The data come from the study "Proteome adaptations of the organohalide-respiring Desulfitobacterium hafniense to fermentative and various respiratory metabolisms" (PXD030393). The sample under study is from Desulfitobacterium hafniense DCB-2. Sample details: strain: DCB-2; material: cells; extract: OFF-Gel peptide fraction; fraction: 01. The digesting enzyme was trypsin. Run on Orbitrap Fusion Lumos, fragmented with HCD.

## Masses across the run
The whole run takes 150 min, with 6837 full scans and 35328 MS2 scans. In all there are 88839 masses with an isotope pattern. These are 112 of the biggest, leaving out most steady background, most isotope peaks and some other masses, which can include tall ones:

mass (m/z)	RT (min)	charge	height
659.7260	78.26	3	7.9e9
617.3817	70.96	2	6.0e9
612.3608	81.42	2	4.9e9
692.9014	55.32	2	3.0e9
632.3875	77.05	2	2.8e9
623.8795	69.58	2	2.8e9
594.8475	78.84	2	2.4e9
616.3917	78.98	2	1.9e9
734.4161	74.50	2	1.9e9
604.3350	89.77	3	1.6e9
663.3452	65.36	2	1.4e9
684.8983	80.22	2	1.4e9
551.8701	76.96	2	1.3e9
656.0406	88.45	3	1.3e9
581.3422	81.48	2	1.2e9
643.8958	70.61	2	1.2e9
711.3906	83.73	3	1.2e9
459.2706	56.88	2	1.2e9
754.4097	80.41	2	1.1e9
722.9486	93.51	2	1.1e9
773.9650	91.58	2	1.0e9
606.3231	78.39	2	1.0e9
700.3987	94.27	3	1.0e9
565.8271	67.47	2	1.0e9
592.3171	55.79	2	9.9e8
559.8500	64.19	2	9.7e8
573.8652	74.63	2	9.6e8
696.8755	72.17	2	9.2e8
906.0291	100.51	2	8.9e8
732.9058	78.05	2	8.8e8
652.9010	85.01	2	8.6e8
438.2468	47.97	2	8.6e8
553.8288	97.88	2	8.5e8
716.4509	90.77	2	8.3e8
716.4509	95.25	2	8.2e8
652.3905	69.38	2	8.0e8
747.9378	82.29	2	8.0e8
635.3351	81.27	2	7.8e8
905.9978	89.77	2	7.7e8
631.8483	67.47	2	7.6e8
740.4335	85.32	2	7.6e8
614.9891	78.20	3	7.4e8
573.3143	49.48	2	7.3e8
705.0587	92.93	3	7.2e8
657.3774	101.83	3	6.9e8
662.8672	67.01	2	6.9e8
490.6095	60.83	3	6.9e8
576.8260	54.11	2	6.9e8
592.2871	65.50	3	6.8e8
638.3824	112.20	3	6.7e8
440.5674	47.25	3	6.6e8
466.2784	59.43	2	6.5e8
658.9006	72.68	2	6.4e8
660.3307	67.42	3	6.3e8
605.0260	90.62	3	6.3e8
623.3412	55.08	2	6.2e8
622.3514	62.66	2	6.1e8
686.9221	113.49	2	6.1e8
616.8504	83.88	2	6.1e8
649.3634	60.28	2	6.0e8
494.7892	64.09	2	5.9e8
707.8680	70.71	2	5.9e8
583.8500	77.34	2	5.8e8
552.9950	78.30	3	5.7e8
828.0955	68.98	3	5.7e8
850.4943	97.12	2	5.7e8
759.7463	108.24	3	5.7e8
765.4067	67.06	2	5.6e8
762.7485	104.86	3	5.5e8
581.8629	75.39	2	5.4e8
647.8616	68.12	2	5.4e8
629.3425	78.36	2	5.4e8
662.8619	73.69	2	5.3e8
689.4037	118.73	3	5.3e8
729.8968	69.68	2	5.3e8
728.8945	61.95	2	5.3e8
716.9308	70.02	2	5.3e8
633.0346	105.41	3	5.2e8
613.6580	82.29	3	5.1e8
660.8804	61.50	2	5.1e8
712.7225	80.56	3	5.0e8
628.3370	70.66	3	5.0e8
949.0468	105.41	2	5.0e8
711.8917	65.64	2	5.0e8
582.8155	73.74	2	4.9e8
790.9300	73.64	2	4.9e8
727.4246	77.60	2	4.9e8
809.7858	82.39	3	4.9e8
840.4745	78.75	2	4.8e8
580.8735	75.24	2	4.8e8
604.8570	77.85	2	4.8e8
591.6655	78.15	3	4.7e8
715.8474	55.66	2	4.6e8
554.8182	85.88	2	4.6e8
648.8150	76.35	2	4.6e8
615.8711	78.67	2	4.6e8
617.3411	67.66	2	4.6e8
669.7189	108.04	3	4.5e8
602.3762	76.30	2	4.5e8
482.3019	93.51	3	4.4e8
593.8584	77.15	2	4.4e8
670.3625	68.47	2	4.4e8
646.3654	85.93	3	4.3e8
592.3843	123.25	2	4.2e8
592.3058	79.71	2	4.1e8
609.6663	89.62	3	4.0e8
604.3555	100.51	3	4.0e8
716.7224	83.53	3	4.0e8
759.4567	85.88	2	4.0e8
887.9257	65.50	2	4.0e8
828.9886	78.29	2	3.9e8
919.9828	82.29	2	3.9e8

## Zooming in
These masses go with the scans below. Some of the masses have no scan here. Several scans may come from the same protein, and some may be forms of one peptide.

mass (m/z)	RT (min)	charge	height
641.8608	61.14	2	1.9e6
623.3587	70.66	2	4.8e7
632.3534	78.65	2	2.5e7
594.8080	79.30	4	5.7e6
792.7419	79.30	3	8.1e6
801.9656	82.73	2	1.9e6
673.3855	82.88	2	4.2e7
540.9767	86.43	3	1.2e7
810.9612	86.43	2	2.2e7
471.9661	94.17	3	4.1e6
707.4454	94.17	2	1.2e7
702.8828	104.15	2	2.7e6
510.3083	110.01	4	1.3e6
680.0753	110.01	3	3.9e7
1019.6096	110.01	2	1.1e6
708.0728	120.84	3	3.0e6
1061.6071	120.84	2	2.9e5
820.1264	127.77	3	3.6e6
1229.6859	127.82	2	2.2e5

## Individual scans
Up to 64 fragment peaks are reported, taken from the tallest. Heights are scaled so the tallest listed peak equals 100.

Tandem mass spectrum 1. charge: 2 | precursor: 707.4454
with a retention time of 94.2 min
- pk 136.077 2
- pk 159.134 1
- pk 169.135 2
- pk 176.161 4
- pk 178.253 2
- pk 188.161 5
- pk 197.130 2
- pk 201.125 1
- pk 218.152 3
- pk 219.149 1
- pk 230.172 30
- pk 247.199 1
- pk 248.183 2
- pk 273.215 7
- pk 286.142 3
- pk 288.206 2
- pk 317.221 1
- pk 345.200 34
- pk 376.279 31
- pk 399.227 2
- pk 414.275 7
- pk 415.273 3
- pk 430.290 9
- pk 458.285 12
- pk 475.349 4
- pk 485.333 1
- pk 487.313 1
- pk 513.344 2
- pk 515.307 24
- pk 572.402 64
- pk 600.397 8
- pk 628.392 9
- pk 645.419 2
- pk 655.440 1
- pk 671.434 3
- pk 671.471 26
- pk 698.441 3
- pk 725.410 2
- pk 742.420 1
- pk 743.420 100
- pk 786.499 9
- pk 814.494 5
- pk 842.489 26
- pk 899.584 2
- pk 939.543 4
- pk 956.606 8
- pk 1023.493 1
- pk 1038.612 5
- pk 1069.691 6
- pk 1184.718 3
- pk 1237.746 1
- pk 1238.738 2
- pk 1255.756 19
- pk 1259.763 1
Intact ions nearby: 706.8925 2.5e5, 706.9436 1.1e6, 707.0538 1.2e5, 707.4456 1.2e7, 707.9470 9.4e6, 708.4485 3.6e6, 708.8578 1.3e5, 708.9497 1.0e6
Putative IDs:
1. [TMT6plex]-DLGIDVPVK[TMT6plex], confident
Protein: Cobalamin B12-binding domain protein (Dhaf_0720, B8FVZ8)
Matched peaks: 376.279: y1, 475.349: y2, 572.402: y3, 671.471: y4, 786.499: y5, 899.584: y6, 956.606: y7, 1069.691: y8, 345.200: b1, 458.285: b2, 515.307: b3, 628.392: b4, 743.420: b5, 842.489: b6, 939.543: b7, 1038.612: b8, 725.410: b5-H2O, 430.290: a2, 487.313: a3, 600.397: a4, 814.494: a6, 698.441: precursor-H2O(2+), 169.135: internal VP-CO, 197.130: internal VP, 286.142: internal GID, 399.227: internal LGID, 230.172: tag ion

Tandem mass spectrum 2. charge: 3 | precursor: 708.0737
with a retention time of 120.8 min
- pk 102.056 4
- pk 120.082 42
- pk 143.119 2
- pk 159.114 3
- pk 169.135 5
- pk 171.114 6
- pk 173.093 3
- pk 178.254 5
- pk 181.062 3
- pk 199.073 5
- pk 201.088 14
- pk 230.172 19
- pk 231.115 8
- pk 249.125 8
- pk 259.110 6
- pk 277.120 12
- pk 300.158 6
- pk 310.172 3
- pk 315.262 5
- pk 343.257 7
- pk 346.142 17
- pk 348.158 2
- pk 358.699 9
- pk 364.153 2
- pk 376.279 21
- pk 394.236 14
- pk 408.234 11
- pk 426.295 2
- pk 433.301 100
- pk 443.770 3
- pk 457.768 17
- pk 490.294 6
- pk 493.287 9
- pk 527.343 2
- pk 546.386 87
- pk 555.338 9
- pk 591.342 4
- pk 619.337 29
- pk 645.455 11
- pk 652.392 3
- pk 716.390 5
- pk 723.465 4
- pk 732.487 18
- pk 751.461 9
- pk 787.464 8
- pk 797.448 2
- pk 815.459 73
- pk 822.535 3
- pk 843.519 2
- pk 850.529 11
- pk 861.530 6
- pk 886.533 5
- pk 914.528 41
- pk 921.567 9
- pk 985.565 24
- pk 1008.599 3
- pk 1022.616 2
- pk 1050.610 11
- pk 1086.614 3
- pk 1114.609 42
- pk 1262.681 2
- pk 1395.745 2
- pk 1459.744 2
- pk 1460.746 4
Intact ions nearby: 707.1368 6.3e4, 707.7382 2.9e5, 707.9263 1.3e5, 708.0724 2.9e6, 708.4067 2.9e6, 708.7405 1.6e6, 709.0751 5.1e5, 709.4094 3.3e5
Putative IDs:
1. [TMT6plex]-IM[Oxidation]EPVVAEFESVIGK[TMT6plex], confident
Protein: TRAP dicarboxylate transporter, DctP subunit (Dhaf_1067, B8FZQ3)
Matched peaks: 376.279: y1, 433.301: y2, 546.386: y3, 645.455: y4, 732.487: y5, 861.530: y6, 1008.599: y7, 343.257: b1, 490.294: b2, 619.337: b3, 716.390: b4, 815.459: b5, 914.528: b6, 985.565: b7, 1114.609: b8, 843.519: y6-H2O, 426.295: b2-CH4SO, 555.338: b3-CH4SO, 652.392: b4-CH4SO, 751.461: b5-CH4SO, 797.448: b5-H2O, 850.529: b6-CH4SO, 921.567: b7-CH4SO, 1050.610: b8-CH4SO, 1459.744: b11-H2O, 315.262: a1, 591.342: a3, 787.464: a5, 886.533: a6, 1086.614: a8, 143.119: internal VA-CO, 171.114: internal VA, 173.093: internal AE-CO, 201.088: internal AE, 249.125: internal EF-CO, 259.110: internal EF-H2O, 277.120: internal EF, 300.158: internal VAE, 346.142: internal FES-H2O, 348.158: internal AEF, 364.153: internal FES, 102.056: immonium E, 120.082: immonium F, 230.172: tag ion, 1460.746: b11-H2O isotope

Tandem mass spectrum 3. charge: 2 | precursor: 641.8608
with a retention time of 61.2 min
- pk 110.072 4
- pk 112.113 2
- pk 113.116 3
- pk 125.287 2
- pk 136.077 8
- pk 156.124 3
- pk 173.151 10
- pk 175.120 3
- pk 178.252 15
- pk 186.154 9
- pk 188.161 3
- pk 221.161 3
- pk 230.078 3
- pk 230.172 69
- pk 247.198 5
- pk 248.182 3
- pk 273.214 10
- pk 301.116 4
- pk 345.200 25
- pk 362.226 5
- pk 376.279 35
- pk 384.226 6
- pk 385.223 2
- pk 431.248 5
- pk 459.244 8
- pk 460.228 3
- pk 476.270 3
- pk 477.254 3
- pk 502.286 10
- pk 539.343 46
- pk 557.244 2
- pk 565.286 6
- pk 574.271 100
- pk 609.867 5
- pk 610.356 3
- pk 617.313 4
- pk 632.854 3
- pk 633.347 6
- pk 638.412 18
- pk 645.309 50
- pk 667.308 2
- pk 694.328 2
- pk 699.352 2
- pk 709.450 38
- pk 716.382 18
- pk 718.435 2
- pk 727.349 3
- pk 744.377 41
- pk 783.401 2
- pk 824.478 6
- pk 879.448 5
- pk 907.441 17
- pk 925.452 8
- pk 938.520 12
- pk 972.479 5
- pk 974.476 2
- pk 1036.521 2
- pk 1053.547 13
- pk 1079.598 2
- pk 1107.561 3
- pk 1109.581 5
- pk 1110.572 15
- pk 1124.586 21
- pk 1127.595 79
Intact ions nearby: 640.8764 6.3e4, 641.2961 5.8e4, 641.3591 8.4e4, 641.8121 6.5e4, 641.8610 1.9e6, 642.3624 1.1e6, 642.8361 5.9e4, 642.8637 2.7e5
Putative IDs:
1. [TMT6plex]-DNDAVYK[TMT6plex], confident
Protein: TRAP dicarboxylate transporter, DctP subunit (Dhaf_1067, B8FZQ3)
Matched peaks: 376.279: y1, 539.343: y2, 638.412: y3, 709.450: y4, 824.478: y5, 938.520: y6, 345.200: b1, 459.244: b2, 574.271: b3, 645.309: b4, 744.377: b5, 907.441: b6, 557.244: b3-NH3, 727.349: b5-NH3, 431.248: a2, 617.313: a4, 716.382: a5, 879.448: a6, 632.854: precursor-H2O(2+), 633.347: precursor-NH3(2+), 230.078: internal ND, 301.116: internal NDA, 136.077: immonium Y, 230.172: tag ion

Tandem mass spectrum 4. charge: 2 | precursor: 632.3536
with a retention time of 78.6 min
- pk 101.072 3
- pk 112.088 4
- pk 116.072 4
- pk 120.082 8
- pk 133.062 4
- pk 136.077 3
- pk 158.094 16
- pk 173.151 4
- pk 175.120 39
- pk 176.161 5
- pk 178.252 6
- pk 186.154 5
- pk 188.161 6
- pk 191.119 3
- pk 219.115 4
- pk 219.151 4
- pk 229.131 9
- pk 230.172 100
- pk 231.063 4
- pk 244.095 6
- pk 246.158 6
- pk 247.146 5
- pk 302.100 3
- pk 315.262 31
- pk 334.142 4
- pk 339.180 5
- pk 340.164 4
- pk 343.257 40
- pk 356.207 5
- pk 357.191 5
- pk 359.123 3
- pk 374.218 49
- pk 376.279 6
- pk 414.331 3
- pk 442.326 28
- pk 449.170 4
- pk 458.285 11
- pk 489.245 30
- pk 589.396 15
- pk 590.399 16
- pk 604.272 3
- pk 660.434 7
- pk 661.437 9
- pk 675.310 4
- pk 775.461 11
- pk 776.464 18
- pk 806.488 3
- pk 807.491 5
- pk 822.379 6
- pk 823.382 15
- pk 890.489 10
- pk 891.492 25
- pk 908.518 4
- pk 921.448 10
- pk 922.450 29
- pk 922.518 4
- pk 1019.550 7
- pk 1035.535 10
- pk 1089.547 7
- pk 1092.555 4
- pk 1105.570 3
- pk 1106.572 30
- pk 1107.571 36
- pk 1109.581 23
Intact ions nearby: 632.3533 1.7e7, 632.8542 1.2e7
Putative IDs:
1. [TMT6plex]-IVFADDQAR, confident
Protein: Dephospho-CoA kinase (coaE, B8FU86)
Matched peaks: 175.120: y1, 246.158: y2, 374.218: y3, 489.245: y4, 604.272: y5, 675.310: y6, 822.379: y7, 921.448: y8, 343.257: b1, 442.326: b2, 589.396: b3, 660.434: b4, 775.461: b5, 890.489: b6, 158.094: y1-NH3, 229.131: y2-NH3, 356.207: y3-H2O, 357.191: y3-NH3, 315.262: a1, 414.331: a2, 191.119: internal FA-CO, 219.115: internal FA, 219.151: internal VF-CO, 231.063: internal DD, 244.095: internal DQ, 247.146: internal VF, 302.100: internal ADD, 334.142: internal FAD, 359.123: internal DDQ, 449.170: internal FADD, 101.072: immonium Q, 112.088: immonium R-NH3, 120.082: immonium F, 230.172: tag ion

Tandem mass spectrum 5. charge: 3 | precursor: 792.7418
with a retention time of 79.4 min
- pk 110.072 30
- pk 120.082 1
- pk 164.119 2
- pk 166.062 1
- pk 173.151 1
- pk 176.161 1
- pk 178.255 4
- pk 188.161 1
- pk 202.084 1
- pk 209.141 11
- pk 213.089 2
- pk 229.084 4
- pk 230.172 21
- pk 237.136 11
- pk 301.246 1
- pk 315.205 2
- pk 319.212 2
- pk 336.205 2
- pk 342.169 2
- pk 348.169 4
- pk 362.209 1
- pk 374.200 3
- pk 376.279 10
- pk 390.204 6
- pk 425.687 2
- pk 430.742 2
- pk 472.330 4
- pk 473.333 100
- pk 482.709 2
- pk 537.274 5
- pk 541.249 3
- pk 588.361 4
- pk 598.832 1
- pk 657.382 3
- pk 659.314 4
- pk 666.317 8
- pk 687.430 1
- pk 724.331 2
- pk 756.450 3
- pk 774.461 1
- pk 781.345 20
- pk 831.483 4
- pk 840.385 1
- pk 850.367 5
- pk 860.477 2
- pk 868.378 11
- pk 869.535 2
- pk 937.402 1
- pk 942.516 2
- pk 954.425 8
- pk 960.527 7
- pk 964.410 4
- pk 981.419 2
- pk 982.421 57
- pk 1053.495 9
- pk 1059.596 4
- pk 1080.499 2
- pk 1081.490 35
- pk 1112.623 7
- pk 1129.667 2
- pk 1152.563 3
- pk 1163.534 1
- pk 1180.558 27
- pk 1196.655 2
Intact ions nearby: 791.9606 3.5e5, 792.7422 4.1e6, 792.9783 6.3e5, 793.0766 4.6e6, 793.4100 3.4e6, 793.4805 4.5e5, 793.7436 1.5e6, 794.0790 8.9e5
Putative IDs:
1. [TMT6plex]-C[Carbamidomethyl]FEDSNVVHVEGSVDPK[TMT6plex], confident
Protein: Ribosome-binding ATPase YchF (ychF, B8G0J5)
Matched peaks: 376.279: y1, 473.333: y2, 588.361: y3, 687.430: y4, 774.461: y5, 831.483: y6, 960.527: y7, 1059.596: y8, 1196.655: y9, 598.832: y9(2+), 390.204: b1, 537.274: b2, 666.317: b3, 781.345: b4, 868.378: b5, 982.421: b6, 1081.490: b7, 1180.558: b8, 659.314: b9(2+), 756.450: y5-H2O, 942.516: y7-H2O, 850.367: b5-H2O, 964.410: b6-H2O, 1163.534: b8-NH3, 362.209: a1, 840.385: a5, 954.425: a6, 1053.495: a7, 1152.563: a8, 202.084: internal SN, 209.141: internal VH-CO, 213.089: internal DP, 237.136: internal VH, 336.205: internal VVH, 110.072: immonium H, 120.082: immonium F, 230.172: tag ion

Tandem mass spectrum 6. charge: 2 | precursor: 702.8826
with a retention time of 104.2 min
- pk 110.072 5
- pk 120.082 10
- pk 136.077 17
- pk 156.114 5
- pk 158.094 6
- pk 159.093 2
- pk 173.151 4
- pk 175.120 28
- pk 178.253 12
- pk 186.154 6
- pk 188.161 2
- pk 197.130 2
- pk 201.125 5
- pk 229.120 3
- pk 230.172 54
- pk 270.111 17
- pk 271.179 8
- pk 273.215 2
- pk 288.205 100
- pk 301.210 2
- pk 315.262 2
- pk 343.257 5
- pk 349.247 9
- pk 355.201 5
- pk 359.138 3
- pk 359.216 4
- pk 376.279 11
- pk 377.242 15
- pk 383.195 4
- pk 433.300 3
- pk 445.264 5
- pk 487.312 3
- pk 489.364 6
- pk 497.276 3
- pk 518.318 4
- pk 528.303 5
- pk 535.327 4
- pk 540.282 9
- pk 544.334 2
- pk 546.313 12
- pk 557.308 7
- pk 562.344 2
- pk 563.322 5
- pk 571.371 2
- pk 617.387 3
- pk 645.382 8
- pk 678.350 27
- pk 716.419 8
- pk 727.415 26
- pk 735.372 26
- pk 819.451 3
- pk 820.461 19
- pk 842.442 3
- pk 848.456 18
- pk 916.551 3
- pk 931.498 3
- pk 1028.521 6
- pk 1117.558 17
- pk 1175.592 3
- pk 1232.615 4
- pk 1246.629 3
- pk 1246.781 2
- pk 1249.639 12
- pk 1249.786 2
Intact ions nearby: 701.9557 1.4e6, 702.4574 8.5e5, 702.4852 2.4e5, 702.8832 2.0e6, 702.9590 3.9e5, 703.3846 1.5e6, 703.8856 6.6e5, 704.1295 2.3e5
Putative IDs:
1. [TMT6plex]-FWDGLPGDIR, confident
Protein: TRAP dicarboxylate transporter, DctP subunit (Dhaf_1067, B8FZQ3)
Matched peaks: 175.120: y1, 288.205: y2, 557.308: y5, 727.415: y7, 842.442: y8, 1028.521: y9, 377.242: b1, 563.322: b2, 678.350: b3, 735.372: b4, 848.456: b5, 1117.558: b8, 158.094: y1-NH3, 271.179: y2-NH3, 540.282: y5-NH3, 349.247: a1, 535.327: a2, 820.461: a5, 201.125: internal DI-CO, 229.120: internal DI, 270.111: internal PGD, 359.138: internal WDG, 383.195: internal DGLP, 120.082: immonium F, 159.093: immonium W, 230.172: tag ion

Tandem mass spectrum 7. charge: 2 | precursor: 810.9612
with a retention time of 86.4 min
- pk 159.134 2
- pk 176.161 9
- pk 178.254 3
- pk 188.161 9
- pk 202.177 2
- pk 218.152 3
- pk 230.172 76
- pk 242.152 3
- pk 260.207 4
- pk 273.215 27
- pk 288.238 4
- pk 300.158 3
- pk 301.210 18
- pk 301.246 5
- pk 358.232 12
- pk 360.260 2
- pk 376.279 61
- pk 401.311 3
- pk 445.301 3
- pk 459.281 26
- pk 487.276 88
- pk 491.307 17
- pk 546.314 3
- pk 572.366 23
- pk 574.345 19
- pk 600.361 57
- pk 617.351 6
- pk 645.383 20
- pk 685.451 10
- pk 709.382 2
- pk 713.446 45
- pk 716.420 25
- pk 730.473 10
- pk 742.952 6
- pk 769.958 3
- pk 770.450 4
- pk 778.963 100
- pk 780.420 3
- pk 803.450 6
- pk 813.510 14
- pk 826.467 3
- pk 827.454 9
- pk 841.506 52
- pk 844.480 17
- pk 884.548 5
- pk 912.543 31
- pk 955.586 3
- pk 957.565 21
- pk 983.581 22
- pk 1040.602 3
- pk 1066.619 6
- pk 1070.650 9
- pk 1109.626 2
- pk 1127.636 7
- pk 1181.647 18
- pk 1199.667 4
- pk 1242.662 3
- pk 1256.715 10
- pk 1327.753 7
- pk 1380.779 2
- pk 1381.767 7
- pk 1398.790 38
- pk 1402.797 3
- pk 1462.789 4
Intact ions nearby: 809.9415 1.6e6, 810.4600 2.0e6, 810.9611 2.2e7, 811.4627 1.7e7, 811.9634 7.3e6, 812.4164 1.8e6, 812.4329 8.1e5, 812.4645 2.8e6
Putative IDs:
1. [TMT6plex]-AGEILQAAM[Oxidation]DK[TMT6plex], confident
Protein: Cobalamin B12-binding domain protein (Dhaf_0720, B8FVZ8)
Matched peaks: 376.279: y1, 491.307: y2, 709.382: y4, 780.420: y5, 301.210: b1, 358.232: b2, 487.276: b3, 600.361: b4, 713.446: b5, 841.506: b6, 912.543: b7, 983.581: b8, 574.345: y3-CH4SO, 645.383: y4-CH4SO, 716.420: y5-CH4SO, 844.480: y6-CH4SO, 957.565: y7-CH4SO, 1070.650: y8-CH4SO, 1256.715: y10-CH4SO, 1066.619: b9-CH4SO, 1181.647: b10-CH4SO, 273.215: a1, 459.281: a3, 572.366: a4, 685.451: a5, 813.510: a6, 884.548: a7, 955.586: a8, 778.963: precursor-CH4SO(2+), 242.152: internal LQ, 300.158: internal GEI, 230.172: tag ion

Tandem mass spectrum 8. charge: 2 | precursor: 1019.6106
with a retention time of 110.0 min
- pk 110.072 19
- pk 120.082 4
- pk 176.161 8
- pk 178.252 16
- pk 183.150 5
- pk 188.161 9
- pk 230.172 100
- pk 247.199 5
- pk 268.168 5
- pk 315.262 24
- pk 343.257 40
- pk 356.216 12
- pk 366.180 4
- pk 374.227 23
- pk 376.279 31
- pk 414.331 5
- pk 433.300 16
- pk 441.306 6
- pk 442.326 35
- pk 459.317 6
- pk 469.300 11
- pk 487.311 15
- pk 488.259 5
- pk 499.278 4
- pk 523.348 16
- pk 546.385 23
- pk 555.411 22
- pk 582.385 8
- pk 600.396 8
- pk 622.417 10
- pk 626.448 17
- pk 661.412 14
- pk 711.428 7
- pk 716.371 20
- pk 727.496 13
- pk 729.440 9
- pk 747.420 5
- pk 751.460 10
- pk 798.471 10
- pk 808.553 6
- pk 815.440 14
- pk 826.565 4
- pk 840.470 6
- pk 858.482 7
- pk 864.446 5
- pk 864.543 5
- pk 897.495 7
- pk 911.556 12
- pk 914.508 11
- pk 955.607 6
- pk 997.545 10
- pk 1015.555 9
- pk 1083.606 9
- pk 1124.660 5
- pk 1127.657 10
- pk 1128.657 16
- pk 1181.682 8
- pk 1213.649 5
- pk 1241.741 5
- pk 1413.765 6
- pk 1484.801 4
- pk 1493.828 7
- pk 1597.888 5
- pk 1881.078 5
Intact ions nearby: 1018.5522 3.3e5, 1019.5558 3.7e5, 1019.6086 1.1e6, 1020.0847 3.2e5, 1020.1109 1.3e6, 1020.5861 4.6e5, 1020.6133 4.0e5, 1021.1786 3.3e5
Putative IDs:
1. [TMT6plex]-IVLATVEGDLHDIGK[TMT6plex], confident
Protein: Cobalamin B12-binding domain protein (Dhaf_0720, B8FVZ8)
Matched peaks: 376.279: y1, 433.300: y2, 546.385: y3, 661.412: y4, 798.471: y5, 911.556: y6, 1083.606: y8, 343.257: b1, 442.326: b2, 555.411: b3, 626.448: b4, 727.496: b5, 826.565: b6, 955.607: b7, 1127.657: b9, 808.553: b6-H2O, 315.262: a1, 414.331: a2, 366.180: internal DLH, 110.072: immonium H, 230.172: tag ion

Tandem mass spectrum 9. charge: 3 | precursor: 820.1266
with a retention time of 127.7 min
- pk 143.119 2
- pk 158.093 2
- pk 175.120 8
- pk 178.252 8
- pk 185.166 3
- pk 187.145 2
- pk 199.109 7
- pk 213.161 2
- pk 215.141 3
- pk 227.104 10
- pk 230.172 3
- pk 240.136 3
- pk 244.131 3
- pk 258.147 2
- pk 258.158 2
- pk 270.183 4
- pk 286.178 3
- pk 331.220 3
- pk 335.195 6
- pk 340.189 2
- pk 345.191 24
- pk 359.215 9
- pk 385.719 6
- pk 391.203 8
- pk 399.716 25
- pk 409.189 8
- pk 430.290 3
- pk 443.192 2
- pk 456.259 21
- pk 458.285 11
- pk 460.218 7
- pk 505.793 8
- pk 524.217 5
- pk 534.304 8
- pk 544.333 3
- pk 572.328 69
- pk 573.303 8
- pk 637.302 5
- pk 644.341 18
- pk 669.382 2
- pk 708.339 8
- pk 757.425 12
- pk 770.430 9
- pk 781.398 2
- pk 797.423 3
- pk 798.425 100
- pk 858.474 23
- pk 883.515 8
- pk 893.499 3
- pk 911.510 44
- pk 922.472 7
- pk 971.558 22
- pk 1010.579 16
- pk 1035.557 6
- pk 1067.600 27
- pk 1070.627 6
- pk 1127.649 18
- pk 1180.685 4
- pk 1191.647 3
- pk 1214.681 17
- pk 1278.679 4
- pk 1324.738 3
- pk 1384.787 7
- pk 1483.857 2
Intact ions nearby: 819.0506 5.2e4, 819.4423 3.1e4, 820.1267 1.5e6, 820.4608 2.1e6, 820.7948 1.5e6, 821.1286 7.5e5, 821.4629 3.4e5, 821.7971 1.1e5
Putative IDs:
1. [TMT6plex]-EVNPEIVGLSGVLTLALDSM[Oxidation]R, confident
Protein: Cobalamin B12-binding domain protein (Dhaf_0720, B8FVZ8)
Matched peaks: 175.120: y1, 409.189: y3, 524.217: y4, 637.302: y5, 708.339: y6, 922.472: y8, 1035.557: y9, 1191.647: y11, 1278.679: y12, 359.215: b1, 458.285: b2, 572.328: b3, 669.382: b4, 798.425: b5, 911.510: b6, 1010.579: b7, 1067.600: b8, 1180.685: b9, 1324.738: b11, 158.093: y1-NH3, 258.158: y2-CH4SO, 345.191: y3-CH4SO, 460.218: y4-CH4SO, 573.303: y5-CH4SO, 644.341: y6-CH4SO, 757.425: y7-CH4SO, 858.474: y8-CH4SO, 971.558: y9-CH4SO, 1070.627: y10-CH4SO, 1127.649: y11-CH4SO, 1214.681: y12-CH4SO, 1384.787: y14-CH4SO, 1483.857: y15-CH4SO, 781.398: b5-NH3, 893.499: b6-H2O, 331.220: a1, 430.290: a2, 544.333: a3, 770.430: a5, 883.515: a6, 185.166: internal IV-CO, 187.145: internal LT-CO, 199.109: internal PE-CO, 213.161: internal IV, 215.141: internal LT, 227.104: internal PE, 240.136: internal GLS-H2O, 244.131: internal SGV, 258.147: internal GLS, 270.183: internal IVG, 286.178: internal TLA, 340.189: internal PEI, 230.172: tag ion

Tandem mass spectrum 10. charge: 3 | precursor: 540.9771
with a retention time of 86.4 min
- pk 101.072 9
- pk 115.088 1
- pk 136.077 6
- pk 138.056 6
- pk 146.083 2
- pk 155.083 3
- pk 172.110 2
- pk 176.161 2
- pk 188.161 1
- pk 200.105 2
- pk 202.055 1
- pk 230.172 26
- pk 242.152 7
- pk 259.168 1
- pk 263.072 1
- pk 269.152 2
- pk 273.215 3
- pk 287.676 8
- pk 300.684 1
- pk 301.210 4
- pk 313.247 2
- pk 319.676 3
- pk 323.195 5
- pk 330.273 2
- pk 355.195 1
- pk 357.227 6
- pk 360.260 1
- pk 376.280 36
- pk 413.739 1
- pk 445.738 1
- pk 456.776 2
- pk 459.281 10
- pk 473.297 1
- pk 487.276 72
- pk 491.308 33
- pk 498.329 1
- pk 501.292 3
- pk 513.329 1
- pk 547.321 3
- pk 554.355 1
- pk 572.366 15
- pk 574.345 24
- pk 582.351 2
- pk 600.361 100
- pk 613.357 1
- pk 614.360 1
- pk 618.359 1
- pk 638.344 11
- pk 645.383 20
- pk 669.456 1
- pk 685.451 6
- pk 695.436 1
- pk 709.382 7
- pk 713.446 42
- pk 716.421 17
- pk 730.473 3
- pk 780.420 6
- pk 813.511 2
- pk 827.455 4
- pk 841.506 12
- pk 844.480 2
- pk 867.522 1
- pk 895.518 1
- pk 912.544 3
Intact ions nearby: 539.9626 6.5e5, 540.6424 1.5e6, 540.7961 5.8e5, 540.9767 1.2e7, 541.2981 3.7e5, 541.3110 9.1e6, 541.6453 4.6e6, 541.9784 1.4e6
The same neutral mass as scan 7, at another charge and at about the same time. Recurring here: that scan's b4, b5, b6, b7, y1, y2, y4 and y5.
Putative IDs:
1. [TMT6plex]-AGEILQAAM[Oxidation]DK[TMT6plex], confident
Protein: Cobalamin B12-binding domain protein (Dhaf_0720, B8FVZ8)
Matched peaks: 376.280: y1, 491.308: y2, 638.344: y3, 319.676: y3(2+), 709.382: y4, 355.195: y4(2+), 780.420: y5, 301.210: b1, 487.276: b3, 600.361: b4, 713.446: b5, 841.506: b6, 912.544: b7, 473.297: y2-H2O, 574.345: y3-CH4SO, 287.676: y3-CH4SO(2+), 645.383: y4-CH4SO, 323.195: y4-CH4SO(2+), 716.421: y5-CH4SO, 844.480: y6-CH4SO, 445.738: y6-H2O(2+), 582.351: b4-H2O, 695.436: b5-H2O, 895.518: b7-NH3, 273.215: a1, 459.281: a3, 572.366: a4, 685.451: a5, 813.511: a6, 172.110: internal QA-CO, 200.105: internal QA, 242.152: internal LQ, 263.072: internal M[Oxidation]D, 101.072: immonium Q, 230.172: tag ion

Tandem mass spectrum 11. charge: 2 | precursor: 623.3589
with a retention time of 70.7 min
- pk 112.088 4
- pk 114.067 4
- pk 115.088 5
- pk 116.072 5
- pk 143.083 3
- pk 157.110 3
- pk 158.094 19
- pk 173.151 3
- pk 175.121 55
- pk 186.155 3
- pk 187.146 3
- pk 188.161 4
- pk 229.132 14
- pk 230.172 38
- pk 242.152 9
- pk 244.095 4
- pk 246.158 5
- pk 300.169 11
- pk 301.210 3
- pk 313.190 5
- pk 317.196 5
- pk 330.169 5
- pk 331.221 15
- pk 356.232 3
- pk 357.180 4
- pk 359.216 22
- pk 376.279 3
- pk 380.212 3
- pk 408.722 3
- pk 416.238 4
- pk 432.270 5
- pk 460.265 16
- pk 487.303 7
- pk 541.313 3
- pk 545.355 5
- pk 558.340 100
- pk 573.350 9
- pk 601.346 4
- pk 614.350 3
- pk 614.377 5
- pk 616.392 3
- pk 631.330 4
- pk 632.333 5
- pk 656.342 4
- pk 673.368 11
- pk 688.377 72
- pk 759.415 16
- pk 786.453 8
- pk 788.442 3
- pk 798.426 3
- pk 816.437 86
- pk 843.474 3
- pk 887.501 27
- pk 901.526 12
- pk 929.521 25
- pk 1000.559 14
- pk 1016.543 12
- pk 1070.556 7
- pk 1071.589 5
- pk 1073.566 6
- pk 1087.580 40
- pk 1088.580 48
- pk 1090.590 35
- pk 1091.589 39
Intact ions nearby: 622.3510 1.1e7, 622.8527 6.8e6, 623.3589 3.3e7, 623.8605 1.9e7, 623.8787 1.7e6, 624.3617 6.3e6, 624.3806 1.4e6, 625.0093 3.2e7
Putative IDs:
1. [TMT6plex]-ETLDAGLAAR, confident
Protein: Ribosome-binding ATPase YchF (ychF, B8G0J5)
Matched peaks: 175.121: y1, 246.158: y2, 317.196: y3, 487.303: y5, 558.340: y6, 673.368: y7, 786.453: y8, 887.501: y9, 359.216: b1, 460.265: b2, 573.350: b3, 688.377: b4, 759.415: b5, 816.437: b6, 929.521: b7, 1000.559: b8, 1071.589: b9, 157.110: y1-H2O, 158.094: y1-NH3, 229.132: y2-NH3, 300.169: y3-NH3, 541.313: y6-NH3, 656.342: y7-NH3, 798.426: b6-H2O, 331.221: a1, 432.270: a2, 545.355: a3, 788.442: a6, 901.526: a7, 614.350: precursor-H2O(2+), 115.088: internal AA-CO, 143.083: internal AA, 242.152: internal AGL, 244.095: internal DAG, 313.190: internal AGLA, 330.169: internal TLD, 357.180: internal LDAG, 112.088: immonium R-NH3, 230.172: tag ion

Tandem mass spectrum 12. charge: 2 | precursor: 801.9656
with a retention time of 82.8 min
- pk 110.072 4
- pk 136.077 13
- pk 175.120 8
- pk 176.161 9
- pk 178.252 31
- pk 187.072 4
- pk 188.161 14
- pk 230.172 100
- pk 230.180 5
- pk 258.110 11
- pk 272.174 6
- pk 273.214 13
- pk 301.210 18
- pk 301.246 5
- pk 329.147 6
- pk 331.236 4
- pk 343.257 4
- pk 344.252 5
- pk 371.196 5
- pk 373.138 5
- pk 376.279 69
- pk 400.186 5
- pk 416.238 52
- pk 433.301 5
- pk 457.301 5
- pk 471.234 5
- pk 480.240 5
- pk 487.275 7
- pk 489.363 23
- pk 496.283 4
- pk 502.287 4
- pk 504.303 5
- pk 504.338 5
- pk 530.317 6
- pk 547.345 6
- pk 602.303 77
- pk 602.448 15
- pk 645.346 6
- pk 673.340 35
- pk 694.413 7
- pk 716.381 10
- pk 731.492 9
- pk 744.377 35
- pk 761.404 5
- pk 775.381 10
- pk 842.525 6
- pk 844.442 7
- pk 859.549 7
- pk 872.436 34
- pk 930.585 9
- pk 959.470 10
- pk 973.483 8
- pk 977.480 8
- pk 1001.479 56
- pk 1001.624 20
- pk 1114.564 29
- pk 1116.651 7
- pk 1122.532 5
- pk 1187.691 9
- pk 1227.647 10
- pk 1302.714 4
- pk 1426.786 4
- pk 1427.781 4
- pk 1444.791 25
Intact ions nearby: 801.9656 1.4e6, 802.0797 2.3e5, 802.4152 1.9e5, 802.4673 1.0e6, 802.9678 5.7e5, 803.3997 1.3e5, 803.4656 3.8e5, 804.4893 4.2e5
Putative IDs:
1. [TMT6plex]-ADADAAQELIK[TMT6plex], confident
Protein: Cobalamin B12-binding domain protein (Dhaf_0720, B8FVZ8)
Matched peaks: 376.279: y1, 489.363: y2, 602.448: y3, 731.492: y4, 859.549: y5, 930.585: y6, 1001.624: y7, 1116.651: y8, 1187.691: y9, 1302.714: y10, 301.210: b1, 416.238: b2, 487.275: b3, 602.303: b4, 673.340: b5, 744.377: b6, 872.436: b7, 1001.479: b8, 1114.564: b9, 1227.647: b10, 842.525: y5-NH3, 273.214: a1, 645.346: a5, 716.381: a6, 844.442: a7, 973.483: a8, 187.072: internal DA, 258.110: internal QE, 329.147: internal AQE, 371.196: internal QEL, 373.138: internal DADA, 400.186: internal AAQE, 230.172: tag ion

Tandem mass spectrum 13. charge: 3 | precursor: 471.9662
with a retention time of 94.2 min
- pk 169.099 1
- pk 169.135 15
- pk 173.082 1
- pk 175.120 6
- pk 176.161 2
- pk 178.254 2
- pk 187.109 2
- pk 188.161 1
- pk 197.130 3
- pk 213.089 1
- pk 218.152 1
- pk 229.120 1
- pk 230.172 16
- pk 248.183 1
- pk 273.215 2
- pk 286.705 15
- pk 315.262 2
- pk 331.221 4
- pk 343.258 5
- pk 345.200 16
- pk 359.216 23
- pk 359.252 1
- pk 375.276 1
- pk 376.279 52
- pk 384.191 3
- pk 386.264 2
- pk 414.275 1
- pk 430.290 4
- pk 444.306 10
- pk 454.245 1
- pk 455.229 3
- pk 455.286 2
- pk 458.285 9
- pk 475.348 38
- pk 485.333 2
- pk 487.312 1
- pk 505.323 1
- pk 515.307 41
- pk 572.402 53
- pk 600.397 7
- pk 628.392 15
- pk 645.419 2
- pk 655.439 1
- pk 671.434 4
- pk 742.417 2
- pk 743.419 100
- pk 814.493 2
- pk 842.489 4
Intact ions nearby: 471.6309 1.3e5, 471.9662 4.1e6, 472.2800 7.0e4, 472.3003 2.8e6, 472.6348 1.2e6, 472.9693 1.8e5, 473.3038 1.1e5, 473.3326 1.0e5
Same neutral mass as scan 1, at another charge and at about the same time. Recurring here: that scan's b2, b3, b4, b5, b6, y1, y2 and y3.
Putative IDs:
1. [TMT6plex]-DLGIDVPVK[TMT6plex], confident
Protein: Cobalamin B12-binding domain protein (Dhaf_0720, B8FVZ8)
Matched peaks: 376.279: y1, 475.348: y2, 572.402: y3, 286.705: y3(2+), 345.200: b1, 458.285: b2, 515.307: b3, 628.392: b4, 743.419: b5, 842.489: b6, 359.252: y1-NH3, 430.290: a2, 487.312: a3, 600.397: a4, 814.493: a6, 169.135: internal VP-CO, 197.130: internal VP, 229.120: internal ID, 230.172: tag ion

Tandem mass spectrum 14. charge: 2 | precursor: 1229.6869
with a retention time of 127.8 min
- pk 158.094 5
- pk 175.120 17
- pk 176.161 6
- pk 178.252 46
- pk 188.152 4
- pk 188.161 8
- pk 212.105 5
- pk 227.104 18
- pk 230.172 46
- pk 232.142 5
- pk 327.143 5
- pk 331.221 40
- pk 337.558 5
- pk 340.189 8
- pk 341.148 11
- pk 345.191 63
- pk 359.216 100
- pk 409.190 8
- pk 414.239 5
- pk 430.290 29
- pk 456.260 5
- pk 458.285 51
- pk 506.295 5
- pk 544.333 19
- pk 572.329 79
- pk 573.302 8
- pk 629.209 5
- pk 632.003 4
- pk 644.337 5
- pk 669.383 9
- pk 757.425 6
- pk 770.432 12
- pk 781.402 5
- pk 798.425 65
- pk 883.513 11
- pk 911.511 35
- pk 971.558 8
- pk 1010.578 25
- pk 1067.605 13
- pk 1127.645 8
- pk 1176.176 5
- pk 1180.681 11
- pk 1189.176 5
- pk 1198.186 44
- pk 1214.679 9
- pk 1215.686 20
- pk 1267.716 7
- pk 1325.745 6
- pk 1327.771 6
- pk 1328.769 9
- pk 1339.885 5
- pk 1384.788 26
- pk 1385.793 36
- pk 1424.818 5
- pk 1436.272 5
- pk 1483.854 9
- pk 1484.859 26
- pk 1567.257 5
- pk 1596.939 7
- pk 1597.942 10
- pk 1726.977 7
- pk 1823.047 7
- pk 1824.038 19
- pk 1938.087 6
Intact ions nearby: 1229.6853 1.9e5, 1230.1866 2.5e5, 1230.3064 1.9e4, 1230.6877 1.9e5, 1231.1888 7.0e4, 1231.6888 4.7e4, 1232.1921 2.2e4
The same neutral mass as scan 9, at another charge and at about the same time. Recurring here: scan 9's b4, b5, b6, b7, b8, b9, y1 and y3.
Putative IDs:
1. [TMT6plex]-EVNPEIVGLSGVLTLALDSM[Oxidation]R, confident
Protein: Cobalamin B12-binding domain protein (Dhaf_0720, B8FVZ8)
Matched peaks: 175.120: y1, 409.190: y3, 359.216: b1, 458.285: b2, 572.329: b3, 669.383: b4, 798.425: b5, 911.511: b6, 1010.578: b7, 1067.605: b8, 1180.681: b9, 1267.716: b10, 158.094: y1-NH3, 345.191: y3-CH4SO, 573.302: y5-CH4SO, 644.337: y6-CH4SO, 757.425: y7-CH4SO, 971.558: y9-CH4SO, 1127.645: y11-CH4SO, 1214.679: y12-CH4SO, 1327.771: y13-CH4SO, 1384.788: y14-CH4SO, 1483.854: y15-CH4SO, 1596.939: y16-CH4SO, 1823.047: y18-CH4SO, 781.402: b5-NH3, 331.221: a1, 430.290: a2, 544.333: a3, 770.432: a5, 883.513: a6, 212.105: internal NP, 227.104: internal PE, 340.189: internal PEI, 341.148: internal NPE, 230.172: tag ion, 1328.769: y13-CH4SO isotope, 1385.793: y14-CH4SO isotope, 1597.942: y16-CH4SO isotope

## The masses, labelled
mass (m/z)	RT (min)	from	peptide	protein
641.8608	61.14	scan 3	[TMT6plex]-DNDAVYK[TMT6plex]	TRAP dicarboxylate transporter, DctP subunit (B8FZQ3)
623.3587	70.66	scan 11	[TMT6plex]-ETLDAGLAAR	ychF
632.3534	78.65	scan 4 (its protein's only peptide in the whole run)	[TMT6plex]-IVFADDQAR	coaE (rests on one peptide)
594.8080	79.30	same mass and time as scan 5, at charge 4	[TMT6plex]-C[Carbamidomethyl]FEDSNVVHVEGSVDPK[TMT6plex]	ychF
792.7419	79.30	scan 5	[TMT6plex]-C[Carbamidomethyl]FEDSNVVHVEGSVDPK[TMT6plex]	ychF
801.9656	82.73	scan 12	[TMT6plex]-ADADAAQELIK[TMT6plex]	Cobalamin B12-binding domain protein (B8FVZ8)
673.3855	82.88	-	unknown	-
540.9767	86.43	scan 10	[TMT6plex]-AGEILQAAM[Oxidation]DK[TMT6plex]	Cobalamin B12-binding domain protein (B8FVZ8)
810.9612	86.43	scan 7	[TMT6plex]-AGEILQAAM[Oxidation]DK[TMT6plex]	Cobalamin B12-binding domain protein (B8FVZ8)
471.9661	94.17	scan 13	[TMT6plex]-DLGIDVPVK[TMT6plex]	Cobalamin B12-binding domain protein (B8FVZ8)
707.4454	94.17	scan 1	[TMT6plex]-DLGIDVPVK[TMT6plex]	Cobalamin B12-binding domain protein (B8FVZ8)
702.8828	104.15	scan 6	[TMT6plex]-FWDGLPGDIR	TRAP dicarboxylate transporter, DctP subunit (B8FZQ3)
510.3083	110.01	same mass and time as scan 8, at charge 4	[TMT6plex]-IVLATVEGDLHDIGK[TMT6plex]	Cobalamin B12-binding domain protein (B8FVZ8)
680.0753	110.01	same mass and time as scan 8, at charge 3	[TMT6plex]-IVLATVEGDLHDIGK[TMT6plex]	Cobalamin B12-binding domain protein (B8FVZ8)
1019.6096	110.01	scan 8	[TMT6plex]-IVLATVEGDLHDIGK[TMT6plex]	Cobalamin B12-binding domain protein (B8FVZ8)
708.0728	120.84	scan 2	[TMT6plex]-IM[Oxidation]EPVVAEFESVIGK[TMT6plex]	TRAP dicarboxylate transporter, DctP subunit (B8FZQ3)
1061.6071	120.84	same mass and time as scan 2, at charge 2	[TMT6plex]-IM[Oxidation]EPVVAEFESVIGK[TMT6plex]	TRAP dicarboxylate transporter, DctP subunit (B8FZQ3)
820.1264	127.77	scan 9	[TMT6plex]-EVNPEIVGLSGVLTLALDSM[Oxidation]R	Cobalamin B12-binding domain protein (B8FVZ8)
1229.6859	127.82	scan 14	[TMT6plex]-EVNPEIVGLSGVLTLALDSM[Oxidation]R	Cobalamin B12-binding domain protein (B8FVZ8)

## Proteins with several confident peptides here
- Scans 1, 7, 8, 9, 10, 12, 13 and 14: 5 peptides of Cobalamin B12-binding domain protein (Dhaf_0720, B8FVZ8). These scans cover residues 30-40, 66-76, 92-106, 122-130 and 138-158 of its 211 residues.
- Scans 2, 3 and 6: 3 peptides of TRAP dicarboxylate transporter, DctP subunit (Dhaf_1067, B8FZQ3). These scans cover residues 140-146, 272-281 and 331-345 of its 356 residues.
- Scans 5 and 11: 2 peptides of Ribosome-binding ATPase YchF (ychF, B8G0J5). These scans cover residues 106-122 and 170-179 of its 366 residues.